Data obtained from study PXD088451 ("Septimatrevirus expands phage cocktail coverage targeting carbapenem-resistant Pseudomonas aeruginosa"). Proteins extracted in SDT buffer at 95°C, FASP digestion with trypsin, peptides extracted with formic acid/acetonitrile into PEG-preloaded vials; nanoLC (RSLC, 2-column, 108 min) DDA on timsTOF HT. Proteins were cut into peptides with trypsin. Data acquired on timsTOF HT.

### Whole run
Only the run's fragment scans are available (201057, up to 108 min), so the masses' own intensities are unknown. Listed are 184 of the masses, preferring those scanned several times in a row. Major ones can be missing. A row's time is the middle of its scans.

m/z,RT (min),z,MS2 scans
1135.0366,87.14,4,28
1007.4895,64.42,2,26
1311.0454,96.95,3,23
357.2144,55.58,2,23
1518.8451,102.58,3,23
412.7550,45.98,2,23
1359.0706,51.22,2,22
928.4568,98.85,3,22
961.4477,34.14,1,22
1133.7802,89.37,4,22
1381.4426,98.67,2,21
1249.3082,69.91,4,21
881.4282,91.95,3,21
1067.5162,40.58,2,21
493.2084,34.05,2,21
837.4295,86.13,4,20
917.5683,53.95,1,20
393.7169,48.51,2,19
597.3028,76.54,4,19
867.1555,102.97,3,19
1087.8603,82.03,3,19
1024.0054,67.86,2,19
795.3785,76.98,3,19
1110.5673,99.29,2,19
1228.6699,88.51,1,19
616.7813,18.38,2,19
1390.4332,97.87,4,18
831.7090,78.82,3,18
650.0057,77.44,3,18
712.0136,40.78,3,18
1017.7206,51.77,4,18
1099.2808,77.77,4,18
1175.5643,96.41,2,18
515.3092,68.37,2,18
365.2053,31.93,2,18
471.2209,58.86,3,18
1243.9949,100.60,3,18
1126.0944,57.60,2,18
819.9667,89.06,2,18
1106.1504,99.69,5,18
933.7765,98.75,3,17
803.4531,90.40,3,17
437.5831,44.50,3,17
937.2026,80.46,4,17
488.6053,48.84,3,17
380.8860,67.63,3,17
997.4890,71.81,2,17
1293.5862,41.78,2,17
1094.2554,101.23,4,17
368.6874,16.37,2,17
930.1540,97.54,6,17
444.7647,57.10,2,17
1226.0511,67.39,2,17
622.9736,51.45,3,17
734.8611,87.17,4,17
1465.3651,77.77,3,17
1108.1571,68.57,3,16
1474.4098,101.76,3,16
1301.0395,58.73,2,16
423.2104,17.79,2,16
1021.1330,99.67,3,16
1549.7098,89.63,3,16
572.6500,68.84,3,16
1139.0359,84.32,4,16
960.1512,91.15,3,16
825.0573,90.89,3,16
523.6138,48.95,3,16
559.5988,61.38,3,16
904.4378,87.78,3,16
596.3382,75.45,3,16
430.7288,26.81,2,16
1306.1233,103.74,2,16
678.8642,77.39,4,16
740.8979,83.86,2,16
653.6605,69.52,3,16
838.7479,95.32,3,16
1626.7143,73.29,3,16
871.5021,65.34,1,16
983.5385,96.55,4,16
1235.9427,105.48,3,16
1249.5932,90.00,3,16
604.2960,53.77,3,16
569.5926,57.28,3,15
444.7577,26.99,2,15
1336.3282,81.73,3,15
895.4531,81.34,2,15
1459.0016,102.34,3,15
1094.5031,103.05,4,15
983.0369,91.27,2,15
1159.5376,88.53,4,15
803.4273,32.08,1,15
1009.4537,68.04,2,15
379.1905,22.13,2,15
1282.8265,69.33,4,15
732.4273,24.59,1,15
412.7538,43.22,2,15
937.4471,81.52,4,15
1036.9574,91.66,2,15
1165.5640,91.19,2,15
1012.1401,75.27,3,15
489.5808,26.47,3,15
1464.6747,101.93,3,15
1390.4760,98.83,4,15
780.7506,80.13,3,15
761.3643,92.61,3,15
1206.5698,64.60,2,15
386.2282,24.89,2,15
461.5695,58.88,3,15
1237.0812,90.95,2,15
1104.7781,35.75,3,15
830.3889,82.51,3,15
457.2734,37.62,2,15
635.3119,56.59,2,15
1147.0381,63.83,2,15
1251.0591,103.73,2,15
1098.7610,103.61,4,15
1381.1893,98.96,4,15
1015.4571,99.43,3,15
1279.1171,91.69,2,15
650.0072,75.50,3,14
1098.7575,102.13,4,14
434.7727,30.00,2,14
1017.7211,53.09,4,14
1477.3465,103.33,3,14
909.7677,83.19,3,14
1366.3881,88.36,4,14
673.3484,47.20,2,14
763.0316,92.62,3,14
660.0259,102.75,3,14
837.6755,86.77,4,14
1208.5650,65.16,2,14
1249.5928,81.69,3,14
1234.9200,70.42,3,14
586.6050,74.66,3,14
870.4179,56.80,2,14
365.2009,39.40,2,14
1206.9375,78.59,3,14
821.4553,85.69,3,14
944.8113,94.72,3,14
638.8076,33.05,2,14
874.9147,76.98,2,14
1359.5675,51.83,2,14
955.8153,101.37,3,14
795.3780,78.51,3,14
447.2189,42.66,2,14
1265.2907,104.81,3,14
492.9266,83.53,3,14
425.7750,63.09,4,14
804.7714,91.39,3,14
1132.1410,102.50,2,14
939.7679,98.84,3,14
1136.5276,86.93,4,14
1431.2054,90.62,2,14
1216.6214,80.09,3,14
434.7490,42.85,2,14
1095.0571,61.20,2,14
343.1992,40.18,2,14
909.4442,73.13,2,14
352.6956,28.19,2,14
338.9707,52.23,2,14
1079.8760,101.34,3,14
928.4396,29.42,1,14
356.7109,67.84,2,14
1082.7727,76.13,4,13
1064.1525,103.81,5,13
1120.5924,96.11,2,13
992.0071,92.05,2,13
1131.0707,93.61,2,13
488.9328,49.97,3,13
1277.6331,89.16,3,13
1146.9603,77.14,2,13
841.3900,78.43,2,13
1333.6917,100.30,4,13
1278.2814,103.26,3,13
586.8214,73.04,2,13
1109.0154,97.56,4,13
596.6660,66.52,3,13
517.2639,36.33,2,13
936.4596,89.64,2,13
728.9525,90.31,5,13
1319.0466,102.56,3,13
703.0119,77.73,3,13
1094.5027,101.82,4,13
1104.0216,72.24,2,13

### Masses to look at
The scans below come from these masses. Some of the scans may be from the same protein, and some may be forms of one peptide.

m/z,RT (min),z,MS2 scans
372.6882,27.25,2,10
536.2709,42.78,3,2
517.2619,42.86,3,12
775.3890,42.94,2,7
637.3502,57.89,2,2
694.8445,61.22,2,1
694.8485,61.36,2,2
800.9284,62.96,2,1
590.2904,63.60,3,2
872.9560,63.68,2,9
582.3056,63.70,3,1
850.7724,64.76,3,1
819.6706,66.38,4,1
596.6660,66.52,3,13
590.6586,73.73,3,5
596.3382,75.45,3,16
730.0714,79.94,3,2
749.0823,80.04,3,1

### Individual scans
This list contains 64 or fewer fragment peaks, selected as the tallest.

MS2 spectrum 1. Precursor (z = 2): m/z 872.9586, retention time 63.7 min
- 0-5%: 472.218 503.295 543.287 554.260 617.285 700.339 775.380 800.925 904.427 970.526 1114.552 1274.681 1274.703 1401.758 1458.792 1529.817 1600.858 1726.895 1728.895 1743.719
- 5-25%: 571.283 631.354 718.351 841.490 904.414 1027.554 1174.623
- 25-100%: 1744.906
Ions assigned:
y4+	503.295
y6+ +GA	631.354
y8+ +PI	841.490
y9+ +E	970.526
y10+ +G	1027.554
y11+ +F	1174.623
y13+ +QV	1401.758
y14+ +G	1458.792
y15+ +A	1529.817
y16+ +A	1600.858
y16++	800.925
b6+	472.218
b7+ +V	571.283
b8+ +F	718.351
b9+ +G	775.380
b10+ +E	904.414
b12+ +PI	1114.552
b7-NH3+	554.260
b8-H2O+	700.339
a7+	543.287
parent+	1744.906
Matches:
* SGAAGQVFGEPIGAQSLR (very high)
Source protein: Internal (Core) protein (A0A6M4B765, Pseudomonas phage Epa15)

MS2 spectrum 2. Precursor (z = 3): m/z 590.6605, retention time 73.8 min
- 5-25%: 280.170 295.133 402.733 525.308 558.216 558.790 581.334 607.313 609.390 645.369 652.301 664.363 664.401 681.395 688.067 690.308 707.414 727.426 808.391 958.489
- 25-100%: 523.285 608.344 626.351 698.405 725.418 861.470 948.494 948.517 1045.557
Ions assigned:
y6+	698.405
y7+ +Y	861.470
y8+ +S	948.494
y9+ +P	1045.557
y9++	523.285
b5+	525.308
b6+ +T	626.351
b7+ +V	725.418
y12-NH3++	664.363
b6-H2O+	608.344
b7-H2O+	707.414
b8-H2O++	402.733
Matches:
* KAEPVTVPSYIN(-nh3)DIIK (very low)
Source protein: Internal (Core) protein (A0A6M4B765, Pseudomonas phage Epa15), if the peptide is right

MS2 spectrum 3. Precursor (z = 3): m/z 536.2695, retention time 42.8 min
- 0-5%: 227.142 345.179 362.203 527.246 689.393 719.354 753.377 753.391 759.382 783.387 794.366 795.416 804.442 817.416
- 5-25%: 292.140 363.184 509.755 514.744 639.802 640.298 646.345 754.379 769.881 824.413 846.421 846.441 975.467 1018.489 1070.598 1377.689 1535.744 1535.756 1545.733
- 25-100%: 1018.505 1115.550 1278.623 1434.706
Ions assigned:
y3+ +QSK	362.203
y5+ +YD	640.298
y6+ +I	753.377
y7+ +A	824.413
y8+ +H(cam)	1018.489
y8++	509.755
y9+ +P	1115.550
y10+ +Y	1278.623
y10++	639.802
y11+ +V	1377.689
y12+ +G	1434.706
y13+ +T	1535.744
b7+	783.387
y3-NH3+	345.179
y13-H2O++	759.382
PH(cam) internal	292.140
Matches:
* ATGVYPH(cam)AIYDQSK (high)
Source protein: Internal (Core) protein (A0A6M4B765, Pseudomonas phage Epa15)

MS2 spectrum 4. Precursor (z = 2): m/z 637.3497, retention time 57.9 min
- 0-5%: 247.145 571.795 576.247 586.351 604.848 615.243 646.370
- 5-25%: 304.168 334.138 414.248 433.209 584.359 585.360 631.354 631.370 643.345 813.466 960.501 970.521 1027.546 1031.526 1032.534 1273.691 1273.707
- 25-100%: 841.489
Against scan 1, the neutral mass is about 471.22 Da lighter. Shared peaks include scan 1's y6+, y8+, y9+ and y10+. Shifted by that mass: that scan's b9+ to 304.168 (b3+ here), b12+ to 643.345 (b6+ here).
Ions assigned:
y6+	631.354
y8+ +PI	841.489
y9+ +E	970.521
y10+ +G	1027.546
b2+ +VF	247.145
b3+ +G	304.168
b4+ +E	433.209
b6+ +PI	643.345
parent+	1273.691
FGE internal	334.138
Matches:
* VFGEPIGAQSLR (high)
Source protein: Internal (Core) protein (A0A6M4B765, Pseudomonas phage Epa15)

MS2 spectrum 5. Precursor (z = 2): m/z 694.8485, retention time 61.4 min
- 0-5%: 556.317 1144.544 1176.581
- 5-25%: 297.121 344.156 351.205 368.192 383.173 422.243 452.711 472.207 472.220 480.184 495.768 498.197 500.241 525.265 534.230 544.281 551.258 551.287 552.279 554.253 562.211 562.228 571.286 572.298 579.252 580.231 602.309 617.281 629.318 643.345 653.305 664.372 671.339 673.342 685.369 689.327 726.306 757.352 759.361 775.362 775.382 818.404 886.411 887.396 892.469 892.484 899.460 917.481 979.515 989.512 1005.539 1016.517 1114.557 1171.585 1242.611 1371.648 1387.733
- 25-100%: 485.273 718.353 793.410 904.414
Compared with scan 1, the neutral mass is about 356.22 Da lighter. The peaks in common include that scan's b6+, b7+, b8+, b9+, b10+ and b12+. Moved by the same mass: scan 1's y8+ to 485.273 (y5+ here), y10+ to 671.339 (y7+ here), y11+ to 818.404 (y8+ here).
Ions assigned:
y5+	485.273
y7+ +GE	671.339
y8+ +F	818.404
y9+ +V	917.481
b5+	344.156
b6+ +Q	472.220
b7+ +V	571.286
b8+ +F	718.353
b9+ +G	775.382
b10+ +E	904.414
b12+ +PI	1114.557
b13+ +G	1171.585
b14+ +A	1242.611
y9-H2O+	899.460
b7-NH3+	554.253
b9-H2O+	757.352
b10-H2O+	886.411
b10-NH3+	887.396
Matches:
* SGAAGQVFGEPIGAQ (very high)
Source protein: Internal (Core) protein (A0A6M4B765, Pseudomonas phage Epa15)

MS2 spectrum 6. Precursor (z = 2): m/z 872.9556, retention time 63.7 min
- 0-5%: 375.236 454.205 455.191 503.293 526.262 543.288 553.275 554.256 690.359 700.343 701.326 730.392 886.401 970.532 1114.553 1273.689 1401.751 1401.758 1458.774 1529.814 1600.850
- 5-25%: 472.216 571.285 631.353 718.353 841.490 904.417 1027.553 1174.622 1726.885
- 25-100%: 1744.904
The same precursor as scan 1 and at about the same time. The peaks in common include that scan's y8+, y9+, y10+, y11+, y13+, y14+, y15+ and y16+.
Ions assigned:
y3+ +SLR	375.236
y4+ +Q	503.293
y6+ +GA	631.353
y8+ +PI	841.490
y9+ +E	970.532
y10+ +G	1027.553
y11+ +F	1174.622
y12+ +V	1273.689
y13+ +Q	1401.751
y14+ +G	1458.774
y15+ +A	1529.814
y16+ +A	1600.850
b6+	472.216
b7+ +V	571.285
b8+ +F	718.353
b10+ +GE	904.417
b12+ +PI	1114.553
b6-H2O+	454.205
b6-NH3+	455.191
b7-H2O+	553.275
b7-NH3+	554.256
b8-H2O+	700.343
b8-NH3+	701.326
b10-H2O+	886.401
a7+	543.288
a8+	690.359
parent+	1744.904
Matches:
* SGAAGQVFGEPIGAQSLR (very high)
Source protein: Internal (Core) protein (A0A6M4B765, Pseudomonas phage Epa15)

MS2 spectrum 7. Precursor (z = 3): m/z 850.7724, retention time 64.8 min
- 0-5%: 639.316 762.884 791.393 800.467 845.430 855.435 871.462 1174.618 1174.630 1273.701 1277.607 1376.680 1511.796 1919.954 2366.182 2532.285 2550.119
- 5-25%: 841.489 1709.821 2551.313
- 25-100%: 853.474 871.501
Against scan 1, the neutral mass is about 805.39 Da heavier. The peaks in common include scan 1's y8+ and y11+. Shifted by that mass: that scan's b6+ to 1277.607 (b13+ here), b7+ to 1376.680 (b14+ here), b10+ to 1709.821 (b17+ here), b12+ to 1919.954 (b19+ here).
Ions assigned:
y8+	841.489
y11+ +FGE	1174.618
y12+ +V	1273.701
y23+	2366.182
b13+	1277.607
b13++	639.316
b14+ +V	1376.680
b17+ +FGE	1709.821
b19+ +PI	1919.954
y15-H2O+	1511.796
Matches:
* AIYDQSKSGAAGQVFGEPIGAQSLR (low)
Source protein: Internal (Core) protein (A0A6M4B765, Pseudomonas phage Epa15), if the peptide is right

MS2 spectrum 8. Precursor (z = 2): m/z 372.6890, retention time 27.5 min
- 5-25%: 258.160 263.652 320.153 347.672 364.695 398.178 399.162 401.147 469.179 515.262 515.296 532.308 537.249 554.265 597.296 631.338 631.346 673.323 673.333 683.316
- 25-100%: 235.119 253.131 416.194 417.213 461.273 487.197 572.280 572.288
Against scan 3, the neutral mass is about 862.42 Da lighter. Shifted by that mass: that scan's y9+ to 253.131 (y2+ here), y10+ to 416.194 (y3+ here), y11+ to 515.262 (y4+ here), y12+ to 572.280 (y5+ here), y13+ to 673.333 (y6+ here).
Ions assigned:
y2+ +PH	253.131
y3+ +Y	416.194
y4+ +V	515.262
y5+ +G	572.280
y6+ +T	673.333
y2-H2O+	235.119
GVYP internal	417.213
Matches:
* ATGVYPH (very high)
Source protein: Internal (Core) protein (A0A6M4B765, Pseudomonas phage Epa15)

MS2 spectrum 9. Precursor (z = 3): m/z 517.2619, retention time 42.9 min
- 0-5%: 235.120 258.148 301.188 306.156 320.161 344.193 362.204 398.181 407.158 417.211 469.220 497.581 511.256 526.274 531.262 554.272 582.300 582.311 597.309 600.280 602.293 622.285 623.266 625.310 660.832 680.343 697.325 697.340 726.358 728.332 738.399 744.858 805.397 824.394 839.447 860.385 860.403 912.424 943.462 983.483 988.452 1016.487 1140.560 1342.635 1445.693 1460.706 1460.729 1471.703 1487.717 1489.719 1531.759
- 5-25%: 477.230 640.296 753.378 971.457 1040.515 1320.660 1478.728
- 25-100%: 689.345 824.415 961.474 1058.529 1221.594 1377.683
Compared with scan 3, this peptide measures about 57.02 Da lighter. Recurring here: that scan's y3+, y5+, y6+ and y7+. Shifted by that mass: scan 3's b7+ to 726.358, y8+ to 961.474, y9+ to 1058.529, y10+ to 1221.594, y11+ to 1320.660.
Ions assigned:
y3+ +QSK	362.204
y4+ +D	477.230
y5+ +Y	640.296
y6+ +I	753.378
y7+ +A	824.415
y8+ +H	961.474
y9+ +P	1058.529
y10+ +Y	1221.594
y11+ +V	1320.660
y11++	660.832
y12+ +G	1377.683
y12++	689.345
y13+ +T	1478.728
b7+	726.358
y3-H2O+	344.193
y5-H2O+	622.285
y5-NH3+	623.266
y8-H2O+	943.462
y9-H2O+	1040.515
y10-H2O++	602.293
y12-H2O++	680.343
y13-H2O+	1460.706
parent-H2O+++	511.256
PH internal	235.120
PHA internal	306.156
GVY internal	320.161
YPH internal	398.181
YDQ internal	407.158
GVYP internal	417.211
YPHA internal	469.220
PHAIY internal	582.300
Matches:
* ATGVYPHAIYDQSK (very high)
Source protein: Internal (Core) protein (A0A6M4B765, Pseudomonas phage Epa15)

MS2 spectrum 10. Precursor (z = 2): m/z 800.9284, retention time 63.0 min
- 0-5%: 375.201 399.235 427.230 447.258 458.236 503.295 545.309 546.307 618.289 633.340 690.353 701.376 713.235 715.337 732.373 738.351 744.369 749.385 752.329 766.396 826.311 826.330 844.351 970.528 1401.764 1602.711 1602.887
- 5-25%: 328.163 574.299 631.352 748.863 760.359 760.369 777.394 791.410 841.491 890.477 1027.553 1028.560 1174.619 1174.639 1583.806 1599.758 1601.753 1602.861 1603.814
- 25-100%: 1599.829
Relative to scan 6, the neutral mass is about 144.05 Da lighter. Recurring here: that scan's y4+, y6+, y8+, y9+, y10+, y11+ and y13+. Shifted by that mass: that scan's b6+ to 328.163 (b4+ here), b7+ to 427.230 (b5+ here), b8+ to 574.299 (b6+ here), b10+ to 760.359 (b8+ here).
Ions assigned:
y4+	503.295
y6+ +GA	631.352
y8+ +PI	841.491
y9+ +E	970.528
y10+ +G	1027.553
y11+ +F	1174.619
y13+ +QV	1401.764
y13++	701.376
b4+	328.163
b5+ +V	427.230
b6+ +F	574.299
b8+ +GE	760.359
a5+	399.235
a6+	546.307
QVF internal	375.201
Matches:
* AAGQVFGEPIGAQSLR (very high)
Source protein: Internal (Core) protein (A0A6M4B765, Pseudomonas phage Epa15)

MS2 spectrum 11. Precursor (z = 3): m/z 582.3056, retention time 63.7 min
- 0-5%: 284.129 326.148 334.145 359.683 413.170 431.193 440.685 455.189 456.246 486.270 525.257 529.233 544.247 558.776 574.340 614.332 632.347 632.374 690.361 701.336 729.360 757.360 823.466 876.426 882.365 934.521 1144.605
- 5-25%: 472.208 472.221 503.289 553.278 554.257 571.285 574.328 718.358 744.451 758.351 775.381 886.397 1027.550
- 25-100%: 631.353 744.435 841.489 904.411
The same neutral mass as scan 6, in a different charge state and at about the same time. The peaks in common include scan 6's b6+, b7+, b8+, b10+, y4+, y6+, y8+ and y10+.
Ions assigned:
y4+	503.289
y5+ +A	574.328
y6+ +G	631.353
y7+ +I	744.435
y8+ +P	841.489
y10+ +GE	1027.550
b6+	472.221
b7+ +V	571.285
b8+ +F	718.358
b9+ +G	775.381
b10+ +E	904.411
y4-NH3+	486.270
y6-NH3+	614.332
y8-H2O+	823.466
b5-H2O+	326.148
b6-NH3+	455.189
b7-H2O+	553.278
b7-NH3+	554.257
b8-NH3+	701.336
b9-H2O+	757.360
b9-NH3+	758.351
b10-H2O+	886.397
a8+	690.361
a10+	876.426
FGEP internal	431.193
Matches:
* SGAAGQVFGEPIGAQSLR (very high)
Source protein: Internal (Core) protein (A0A6M4B765, Pseudomonas phage Epa15)

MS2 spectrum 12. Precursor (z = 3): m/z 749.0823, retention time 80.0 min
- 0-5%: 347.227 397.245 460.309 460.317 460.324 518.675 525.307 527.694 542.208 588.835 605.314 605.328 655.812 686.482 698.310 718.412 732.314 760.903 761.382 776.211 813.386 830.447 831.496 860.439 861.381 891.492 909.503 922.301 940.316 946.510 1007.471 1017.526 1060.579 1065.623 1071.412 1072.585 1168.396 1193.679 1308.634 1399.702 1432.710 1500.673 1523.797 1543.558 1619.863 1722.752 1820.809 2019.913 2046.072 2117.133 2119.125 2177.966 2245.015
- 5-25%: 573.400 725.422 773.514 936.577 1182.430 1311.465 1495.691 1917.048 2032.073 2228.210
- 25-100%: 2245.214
Ions assigned:
y5+	605.328
y6+ +I	718.412
y7+ +I	831.496
y8+ +D	946.510
y9+ +N	1060.579
y13++	760.903
y14+ +V	1619.863
y17+ +PVT	1917.048
y18+ +E	2046.072
y19+ +A	2117.133
b5+	525.307
b7+ +TV	725.422
b9+ +PS	909.503
b10+ +Y	1072.585
b9-H2O+	891.492
parent+	2245.214
Matches:
* KAEPVTVPSYINDIIK(cam)DASK (very low)
Source protein: Internal (Core) protein (A0A6M4B765, Pseudomonas phage Epa15), if the peptide is right

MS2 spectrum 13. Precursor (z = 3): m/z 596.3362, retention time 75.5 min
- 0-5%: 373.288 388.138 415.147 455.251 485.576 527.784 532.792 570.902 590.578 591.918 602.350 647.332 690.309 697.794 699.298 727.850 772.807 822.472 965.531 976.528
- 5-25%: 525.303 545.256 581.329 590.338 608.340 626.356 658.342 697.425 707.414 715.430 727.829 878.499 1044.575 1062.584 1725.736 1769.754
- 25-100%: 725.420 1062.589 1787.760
Ions assigned:
y5+	602.350
y6+ +I	715.430
y7+ +Y	878.499
y8+ +S	965.531
y9+ +P	1062.584
y10++ +V	581.329
b5+	525.303
b6+ +T	626.356
b7+ +V	725.420
b8+ +P	822.472
b9++ +S	455.251
y6-H2O+	697.425
y9-H2O+	1044.575
b6-H2O+	608.340
b7-H2O+	707.414
b10-H2O++	527.784
parent-H2O+++	590.338
PSYIND internal	690.309
Matches:
* KAEPVTVPSYINDIIK (very high)
Source protein: Internal (Core) protein (A0A6M4B765, Pseudomonas phage Epa15)

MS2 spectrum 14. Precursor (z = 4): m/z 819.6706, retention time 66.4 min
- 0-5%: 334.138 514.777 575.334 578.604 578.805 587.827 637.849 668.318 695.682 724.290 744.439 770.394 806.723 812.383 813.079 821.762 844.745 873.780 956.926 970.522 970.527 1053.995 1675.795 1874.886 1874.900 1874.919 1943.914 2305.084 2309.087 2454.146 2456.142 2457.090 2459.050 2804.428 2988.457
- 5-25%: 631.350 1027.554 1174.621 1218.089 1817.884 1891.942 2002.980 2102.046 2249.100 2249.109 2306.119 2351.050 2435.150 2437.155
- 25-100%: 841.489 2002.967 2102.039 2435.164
Compared with scan 1, the neutral mass is about 1530.75 Da heavier. The peaks in common include scan 1's y6+, y8+, y9+, y10+ and y11+. Shifted by that mass: that scan's b6+ to 2002.967 (b20+ here), b7+ to 2102.039 (b21+ here), b8+ to 2249.100 (b22+ here), b9+ to 2306.119 (b23+ here), b10+ to 2435.164 (b24+ here).
Ions assigned:
y6+	631.350
y7+ +I	744.439
y8+ +P	841.489
y9+ +E	970.527
y10+ +G	1027.554
y11+ +F	1174.621
b16+	1675.795
b18+ +AA	1817.884
b19+ +G	1874.900
b20+ +Q	2002.967
b20+++	668.318
b21+ +V	2102.039
b22+ +F	2249.100
b23+ +G	2306.119
b24+ +E	2435.164
b24++	1218.089
b24+++	812.383
b25+++ +P	844.745
b30+	2988.457
y11-H2O++	578.805
FGE internal	334.138
Matches:
* ATGVYPHAIYDQSKSGAAGQVFGEPIGAQSLR (high)
Source protein: Internal (Core) protein (A0A6M4B765, Pseudomonas phage Epa15)

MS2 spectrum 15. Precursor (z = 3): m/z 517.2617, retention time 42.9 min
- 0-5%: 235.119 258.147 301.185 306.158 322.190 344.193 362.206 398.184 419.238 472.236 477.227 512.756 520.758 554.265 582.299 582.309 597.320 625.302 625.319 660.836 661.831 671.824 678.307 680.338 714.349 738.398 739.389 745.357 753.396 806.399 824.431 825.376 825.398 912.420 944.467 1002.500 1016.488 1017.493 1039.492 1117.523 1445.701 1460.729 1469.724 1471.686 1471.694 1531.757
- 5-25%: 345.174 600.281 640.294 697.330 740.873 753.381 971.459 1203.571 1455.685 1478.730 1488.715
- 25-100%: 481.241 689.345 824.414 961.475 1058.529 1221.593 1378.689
The same precursor as scan 9 and at about the same time. Shared peaks include scan 9's y6+, y7+, y8+, y9+, y10+, y11++, y12++ and y13+.
Ions assigned:
y3+ +QSK	362.206
y4+ +D	477.227
y5+ +Y	640.294
y6+ +I	753.381
y7+ +A	824.414
y8+ +H	961.475
y8++	481.241
y9+ +P	1058.529
y10+ +Y	1221.593
y11++ +V	660.836
y12++ +G	689.345
y13+ +T	1478.730
y3-H2O+	344.193
y3-NH3+	345.174
y7-H2O+	806.399
y8-H2O++	472.236
y9-H2O++	520.758
y10-H2O+	1203.571
y12-H2O++	680.338
y13-H2O+	1460.729
PH internal	235.119
TGV internal	258.147
PHA internal	306.158
HAI internal	322.190
YPH internal	398.184
PHAI internal	419.238
PHAIY internal	582.309
PHAIYD internal	697.330
Matches:
* ATGVYPHAIYDQSK (very high)
Source protein: Internal (Core) protein (A0A6M4B765, Pseudomonas phage Epa15)

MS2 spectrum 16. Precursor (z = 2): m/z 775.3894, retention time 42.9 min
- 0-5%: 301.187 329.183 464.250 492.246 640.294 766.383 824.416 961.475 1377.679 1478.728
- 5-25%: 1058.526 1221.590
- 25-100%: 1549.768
Same neutral mass as scan 9, in a different charge state and at about the same time. Recurring here: that scan's y5+, y7+, y8+, y9+, y10+, y12+ and y13+.
Ions assigned:
y5+	640.294
y7+ +AI	824.416
y8+ +H	961.475
y9+ +P	1058.526
y10+ +Y	1221.590
y12+ +GV	1377.679
y13+ +T	1478.728
b4+	329.183
b5+ +Y	492.246
a4+	301.187
a5+	464.250
parent-H2O++	766.383
parent+	1549.768
Matches:
* ATGVYPHAIYDQSK (very high)
Source protein: Internal (Core) protein (A0A6M4B765, Pseudomonas phage Epa15)

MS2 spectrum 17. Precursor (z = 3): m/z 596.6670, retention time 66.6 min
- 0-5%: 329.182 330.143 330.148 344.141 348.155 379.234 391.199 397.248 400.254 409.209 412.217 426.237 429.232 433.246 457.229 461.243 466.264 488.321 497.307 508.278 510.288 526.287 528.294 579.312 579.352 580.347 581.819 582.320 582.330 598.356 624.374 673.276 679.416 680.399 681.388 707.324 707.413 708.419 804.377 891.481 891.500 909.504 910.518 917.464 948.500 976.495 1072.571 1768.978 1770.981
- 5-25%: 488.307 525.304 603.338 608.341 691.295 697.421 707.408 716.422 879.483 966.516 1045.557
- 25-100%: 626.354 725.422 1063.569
Compared with scan 13, this peptide measures about 0.99 Da heavier. The peaks in common include scan 13's b5+, b6+ and b7+. Moved by the same mass: scan 13's y5+ to 603.338, y6+ to 716.422, y7+ to 879.483, y8+ to 966.516, y9+ to 1063.569.
Ions assigned:
y4+	488.307
y5+ +N(deam)	603.338
y6+ +I	716.422
y7+ +Y	879.483
y8+ +S	966.516
y9+ +P	1063.569
y10++ +V	581.819
b3+ +KAE	329.182
b4+ +P	426.237
b5+ +V	525.304
b6+ +T	626.354
b7+ +V	725.422
b9+ +PS	909.504
b10+ +Y	1072.571
y8-H2O+	948.500
y9-H2O+	1045.557
b4-NH3+	409.209
b5-NH3+	508.278
b6-H2O+	608.341
b7-H2O+	707.408
b9-H2O+	891.500
a5+	497.307
a6+	598.356
a7+	697.421
PSY-H2O internal	330.143
PSY internal	348.155
PVTV internal	397.248
IN(deam)DI internal	457.229
PSYI internal	461.243
PSYIN(deam)D internal	691.295
y10++ iso1	582.320
Matches:
* KAEPVTVPSYIN(deam)DIIK (very high)
Source protein: Internal (Core) protein (A0A6M4B765, Pseudomonas phage Epa15)

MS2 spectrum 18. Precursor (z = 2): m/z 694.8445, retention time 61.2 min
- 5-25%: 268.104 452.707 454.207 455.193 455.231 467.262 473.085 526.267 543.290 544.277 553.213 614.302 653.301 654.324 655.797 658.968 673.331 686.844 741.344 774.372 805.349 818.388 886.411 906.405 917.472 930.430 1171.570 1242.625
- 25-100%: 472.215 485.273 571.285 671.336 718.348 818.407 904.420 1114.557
Same precursor as scan 5 and at about the same time. Shared peaks include scan 5's b10+, b12+, b13+, b14+, y5+, y7+, y8+ and y9+.
Ions assigned:
y5+	485.273
y7+ +GE	671.336
y8+ +F	818.407
y9+ +V	917.472
b6+	472.215
b7+ +V	571.285
b8+ +F	718.348
b10+ +GE	904.420
b12+ +PI	1114.557
b13+ +G	1171.570
b14+ +A	1242.625
b6-H2O+	454.207
b6-NH3+	455.193
b10-H2O+	886.411
a7+	543.290
Matches:
* SGAAGQVFGEPIGAQ (very high)
Source protein: Internal (Core) protein (A0A6M4B765, Pseudomonas phage Epa15)

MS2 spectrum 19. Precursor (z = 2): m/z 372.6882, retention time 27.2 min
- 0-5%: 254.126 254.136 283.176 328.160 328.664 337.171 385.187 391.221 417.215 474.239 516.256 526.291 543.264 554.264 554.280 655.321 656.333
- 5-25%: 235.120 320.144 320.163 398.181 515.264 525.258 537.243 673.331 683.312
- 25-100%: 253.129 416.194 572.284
Same precursor as scan 8 and at about the same time. Shared peaks include scan 8's y2+, y3+, y4+, y5+ and y6+.
Ions assigned:
y2+ +PH	253.129
y3+ +Y	416.194
y4+ +V	515.264
y5+ +G	572.284
y6+ +T	673.331
y6++	337.171
y2-H2O+	235.120
y3-H2O+	398.181
y6-H2O+	655.321
y6-H2O++	328.160
b5-H2O+	474.239
GVY internal	320.163
GVYP internal	417.215
Matches:
* ATGVYPH (very high)
Source protein: Internal (Core) protein (A0A6M4B765, Pseudomonas phage Epa15)

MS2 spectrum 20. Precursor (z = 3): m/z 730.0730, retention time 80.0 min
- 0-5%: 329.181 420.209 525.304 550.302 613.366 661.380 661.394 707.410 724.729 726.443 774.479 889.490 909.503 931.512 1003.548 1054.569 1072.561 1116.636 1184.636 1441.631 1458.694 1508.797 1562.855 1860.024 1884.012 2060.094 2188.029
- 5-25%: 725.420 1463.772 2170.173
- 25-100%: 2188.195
Against scan 13, this peptide measures about 401.21 Da heavier. The peaks in common include that scan's b5+ and b7+. Shifted by that mass: scan 13's y5+ to 1003.548 (y9+ here), y6+ to 1116.636 (y10+ here), y9+ to 1463.772 (y13+ here).
Ions assigned:
y4+	420.209
y6+ +IK	661.394
y7+ +I	774.479
y8+ +D	889.490
y9+ +N	1003.548
y10+ +I	1116.636
y13+ +PSY	1463.772
y14+ +V	1562.855
y17+ +PVT	1860.024
y19+ +AE	2060.094
b3+ +KAE	329.181
b5+ +PV	525.304
b7+ +TV	725.420
b9+ +PS	909.503
b10+ +Y	1072.561
b17+	1884.012
y10-NH3++	550.302
b7-H2O+	707.410
b10-H2O+	1054.569
parent+	2188.195
Matches:
* KAEPVTVPSYINDIIKDASK (very high)
Source protein: Internal (Core) protein (A0A6M4B765, Pseudomonas phage Epa15)

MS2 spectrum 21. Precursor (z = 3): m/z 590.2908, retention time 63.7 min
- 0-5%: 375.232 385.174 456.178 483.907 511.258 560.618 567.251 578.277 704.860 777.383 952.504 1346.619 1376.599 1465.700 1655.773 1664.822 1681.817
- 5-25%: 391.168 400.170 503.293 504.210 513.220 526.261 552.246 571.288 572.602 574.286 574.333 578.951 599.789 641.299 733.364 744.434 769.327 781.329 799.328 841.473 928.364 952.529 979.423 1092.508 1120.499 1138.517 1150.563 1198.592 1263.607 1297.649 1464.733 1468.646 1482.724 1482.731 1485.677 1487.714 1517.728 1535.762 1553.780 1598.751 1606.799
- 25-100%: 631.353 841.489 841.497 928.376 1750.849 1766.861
Against scan 1, the neutral mass is about 23.95 Da heavier. The peaks in common include that scan's b7+, y4+, y6+ and y8+. Shifted by that mass: that scan's b10+ to 928.376, b12+ to 1138.517, y11+ to 1198.592, y14+ to 1482.731, y15+ to 1553.780.
Ions assigned:
y3+ +SLR	375.232
y4+ +Q	503.293
y5+ +A	574.333
y6+ +G	631.353
y7+ +I	744.434
y8+ +P	841.489
y10++ +GE(al)	526.261
y11+ +F	1198.592
y11++	599.789
y12+ +V	1297.649
y14+ +GQ	1482.731
y15+ +A	1553.780
y15++	777.383
y17+ +GA	1681.817
b7+	571.288
b10+ +FGE(al)	928.376
b12+ +PI	1138.517
y14-H2O+	1464.733
y14-NH3+	1465.700
y14-NH3++	733.364
y15-H2O+	1535.762
y16-H2O+	1606.799
y17-NH3+	1664.822
b12-H2O+	1120.499
b15-H2O+	1376.599
Matches:
* SGAAGQVFGEPIGAQSLR plus an aluminium ion in place of three protons (+23.958 Da), site not determined (high)
Source protein: Internal (Core) protein (A0A6M4B765, Pseudomonas phage Epa15)

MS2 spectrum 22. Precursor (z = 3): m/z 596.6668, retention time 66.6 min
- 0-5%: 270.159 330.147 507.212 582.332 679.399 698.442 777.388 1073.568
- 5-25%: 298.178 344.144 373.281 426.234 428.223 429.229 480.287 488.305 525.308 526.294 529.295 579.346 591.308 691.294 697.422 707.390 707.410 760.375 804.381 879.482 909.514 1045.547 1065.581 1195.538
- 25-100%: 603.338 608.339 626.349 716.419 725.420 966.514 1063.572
Same precursor as scan 17 and at about the same time. The peaks in common include scan 17's b7+, b9+, y4+, y5+, y6+, y7+, y8+ and y9+.
Ions assigned:
y3+ +IIK	373.281
y4+ +D	488.305
y5+ +N(deam)	603.338
y6+ +I	716.419
y7+ +Y	879.482
y8+ +S	966.514
y9+ +P	1063.572
b4+	426.234
b5+ +V	525.308
b6+ +T	626.349
b7+ +V	725.420
b9+ +PS	909.514
y9-H2O+	1045.547
b6-H2O+	608.339
b7-H2O+	707.410
a7+	697.422
PVT internal	298.178
IN(deam)D internal	344.144
YIN(deam)D internal	507.212
PSYIN(deam)D internal	691.294
Matches:
* KAEPVTVPSYIN(deam)DIIK (very high)
Source protein: Internal (Core) protein (A0A6M4B765, Pseudomonas phage Epa15)

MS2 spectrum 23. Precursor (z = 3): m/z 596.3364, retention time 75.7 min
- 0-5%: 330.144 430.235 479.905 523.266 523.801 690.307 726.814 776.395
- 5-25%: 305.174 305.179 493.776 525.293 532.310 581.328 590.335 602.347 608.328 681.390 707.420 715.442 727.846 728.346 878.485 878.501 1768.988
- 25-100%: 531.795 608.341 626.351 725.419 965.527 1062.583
The same precursor as scan 13 and at about the same time. Shared peaks include that scan's b6+, b7+, y5+, y6+, y7+, y8+, y9+ and y10++.
Ions assigned:
y5+	602.347
y6+ +I	715.442
y7+ +Y	878.501
y8+ +S	965.527
y9+ +P	1062.583
y9++	531.795
y10++ +V	581.328
y12++ +VT	681.390
b5+	525.293
b6+ +T	626.351
b7+ +V	725.419
b6-H2O+	608.341
b7-H2O+	707.420
parent-H2O+++	590.335
PSYIND internal	690.307
Matches:
* KAEPVTVPSYINDIIK (very high)
Source protein: Internal (Core) protein (A0A6M4B765, Pseudomonas phage Epa15)

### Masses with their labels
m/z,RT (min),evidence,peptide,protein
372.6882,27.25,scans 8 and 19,ATGVYPH,Internal (Core) protein (A0A6M4B765)
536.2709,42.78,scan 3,ATGVYPH(cam)AIYDQSK,Internal (Core) protein (A0A6M4B765)
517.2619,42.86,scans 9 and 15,ATGVYPHAIYDQSK,Internal (Core) protein (A0A6M4B765)
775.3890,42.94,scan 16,ATGVYPHAIYDQSK,Internal (Core) protein (A0A6M4B765)
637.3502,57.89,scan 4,VFGEPIGAQSLR,Internal (Core) protein (A0A6M4B765)
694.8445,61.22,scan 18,SGAAGQVFGEPIGAQ,Internal (Core) protein (A0A6M4B765)
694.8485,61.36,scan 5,SGAAGQVFGEPIGAQ,Internal (Core) protein (A0A6M4B765)
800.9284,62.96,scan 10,AAGQVFGEPIGAQSLR,Internal (Core) protein (A0A6M4B765)
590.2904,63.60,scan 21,"SGAAGQVFGEPIGAQSLR, carrying an aluminium ion in place of three protons (+23.958 Da) at an undetermined site",Internal (Core) protein (A0A6M4B765)
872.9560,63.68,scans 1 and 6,SGAAGQVFGEPIGAQSLR,Internal (Core) protein (A0A6M4B765)
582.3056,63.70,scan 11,SGAAGQVFGEPIGAQSLR,Internal (Core) protein (A0A6M4B765)
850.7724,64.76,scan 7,AIYDQSKSGAAGQVFGEPIGAQSLR (uncertain),"Internal (Core) protein (A0A6M4B765), if the peptide is right"
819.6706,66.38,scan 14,ATGVYPHAIYDQSKSGAAGQVFGEPIGAQSLR,Internal (Core) protein (A0A6M4B765)
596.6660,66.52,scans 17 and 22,KAEPVTVPSYIN(deam)DIIK,Internal (Core) protein (A0A6M4B765)
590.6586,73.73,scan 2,KAEPVTVPSYIN(-nh3)DIIK (only a guess),"Internal (Core) protein (A0A6M4B765), if the peptide is right"
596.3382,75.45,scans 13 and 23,KAEPVTVPSYINDIIK,Internal (Core) protein (A0A6M4B765)
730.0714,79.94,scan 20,KAEPVTVPSYINDIIKDASK,Internal (Core) protein (A0A6M4B765)
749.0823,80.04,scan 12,KAEPVTVPSYINDIIK(cam)DASK (only a guess),"Internal (Core) protein (A0A6M4B765), if the peptide is right"

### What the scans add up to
- Scans 1, 3, 4, 5, 6, 8, 9, 10, 11, 13, 14, 15, 16, 17, 18, 19, 20, 21, 22 and 23: 9 peptides of Internal (Core) protein (A0A6M4B765, Pseudomonas phage Epa15). These scans cover residues 437-468 and 477-496 of its 858 residues. Scans 2, 7 and 12 may belong here too.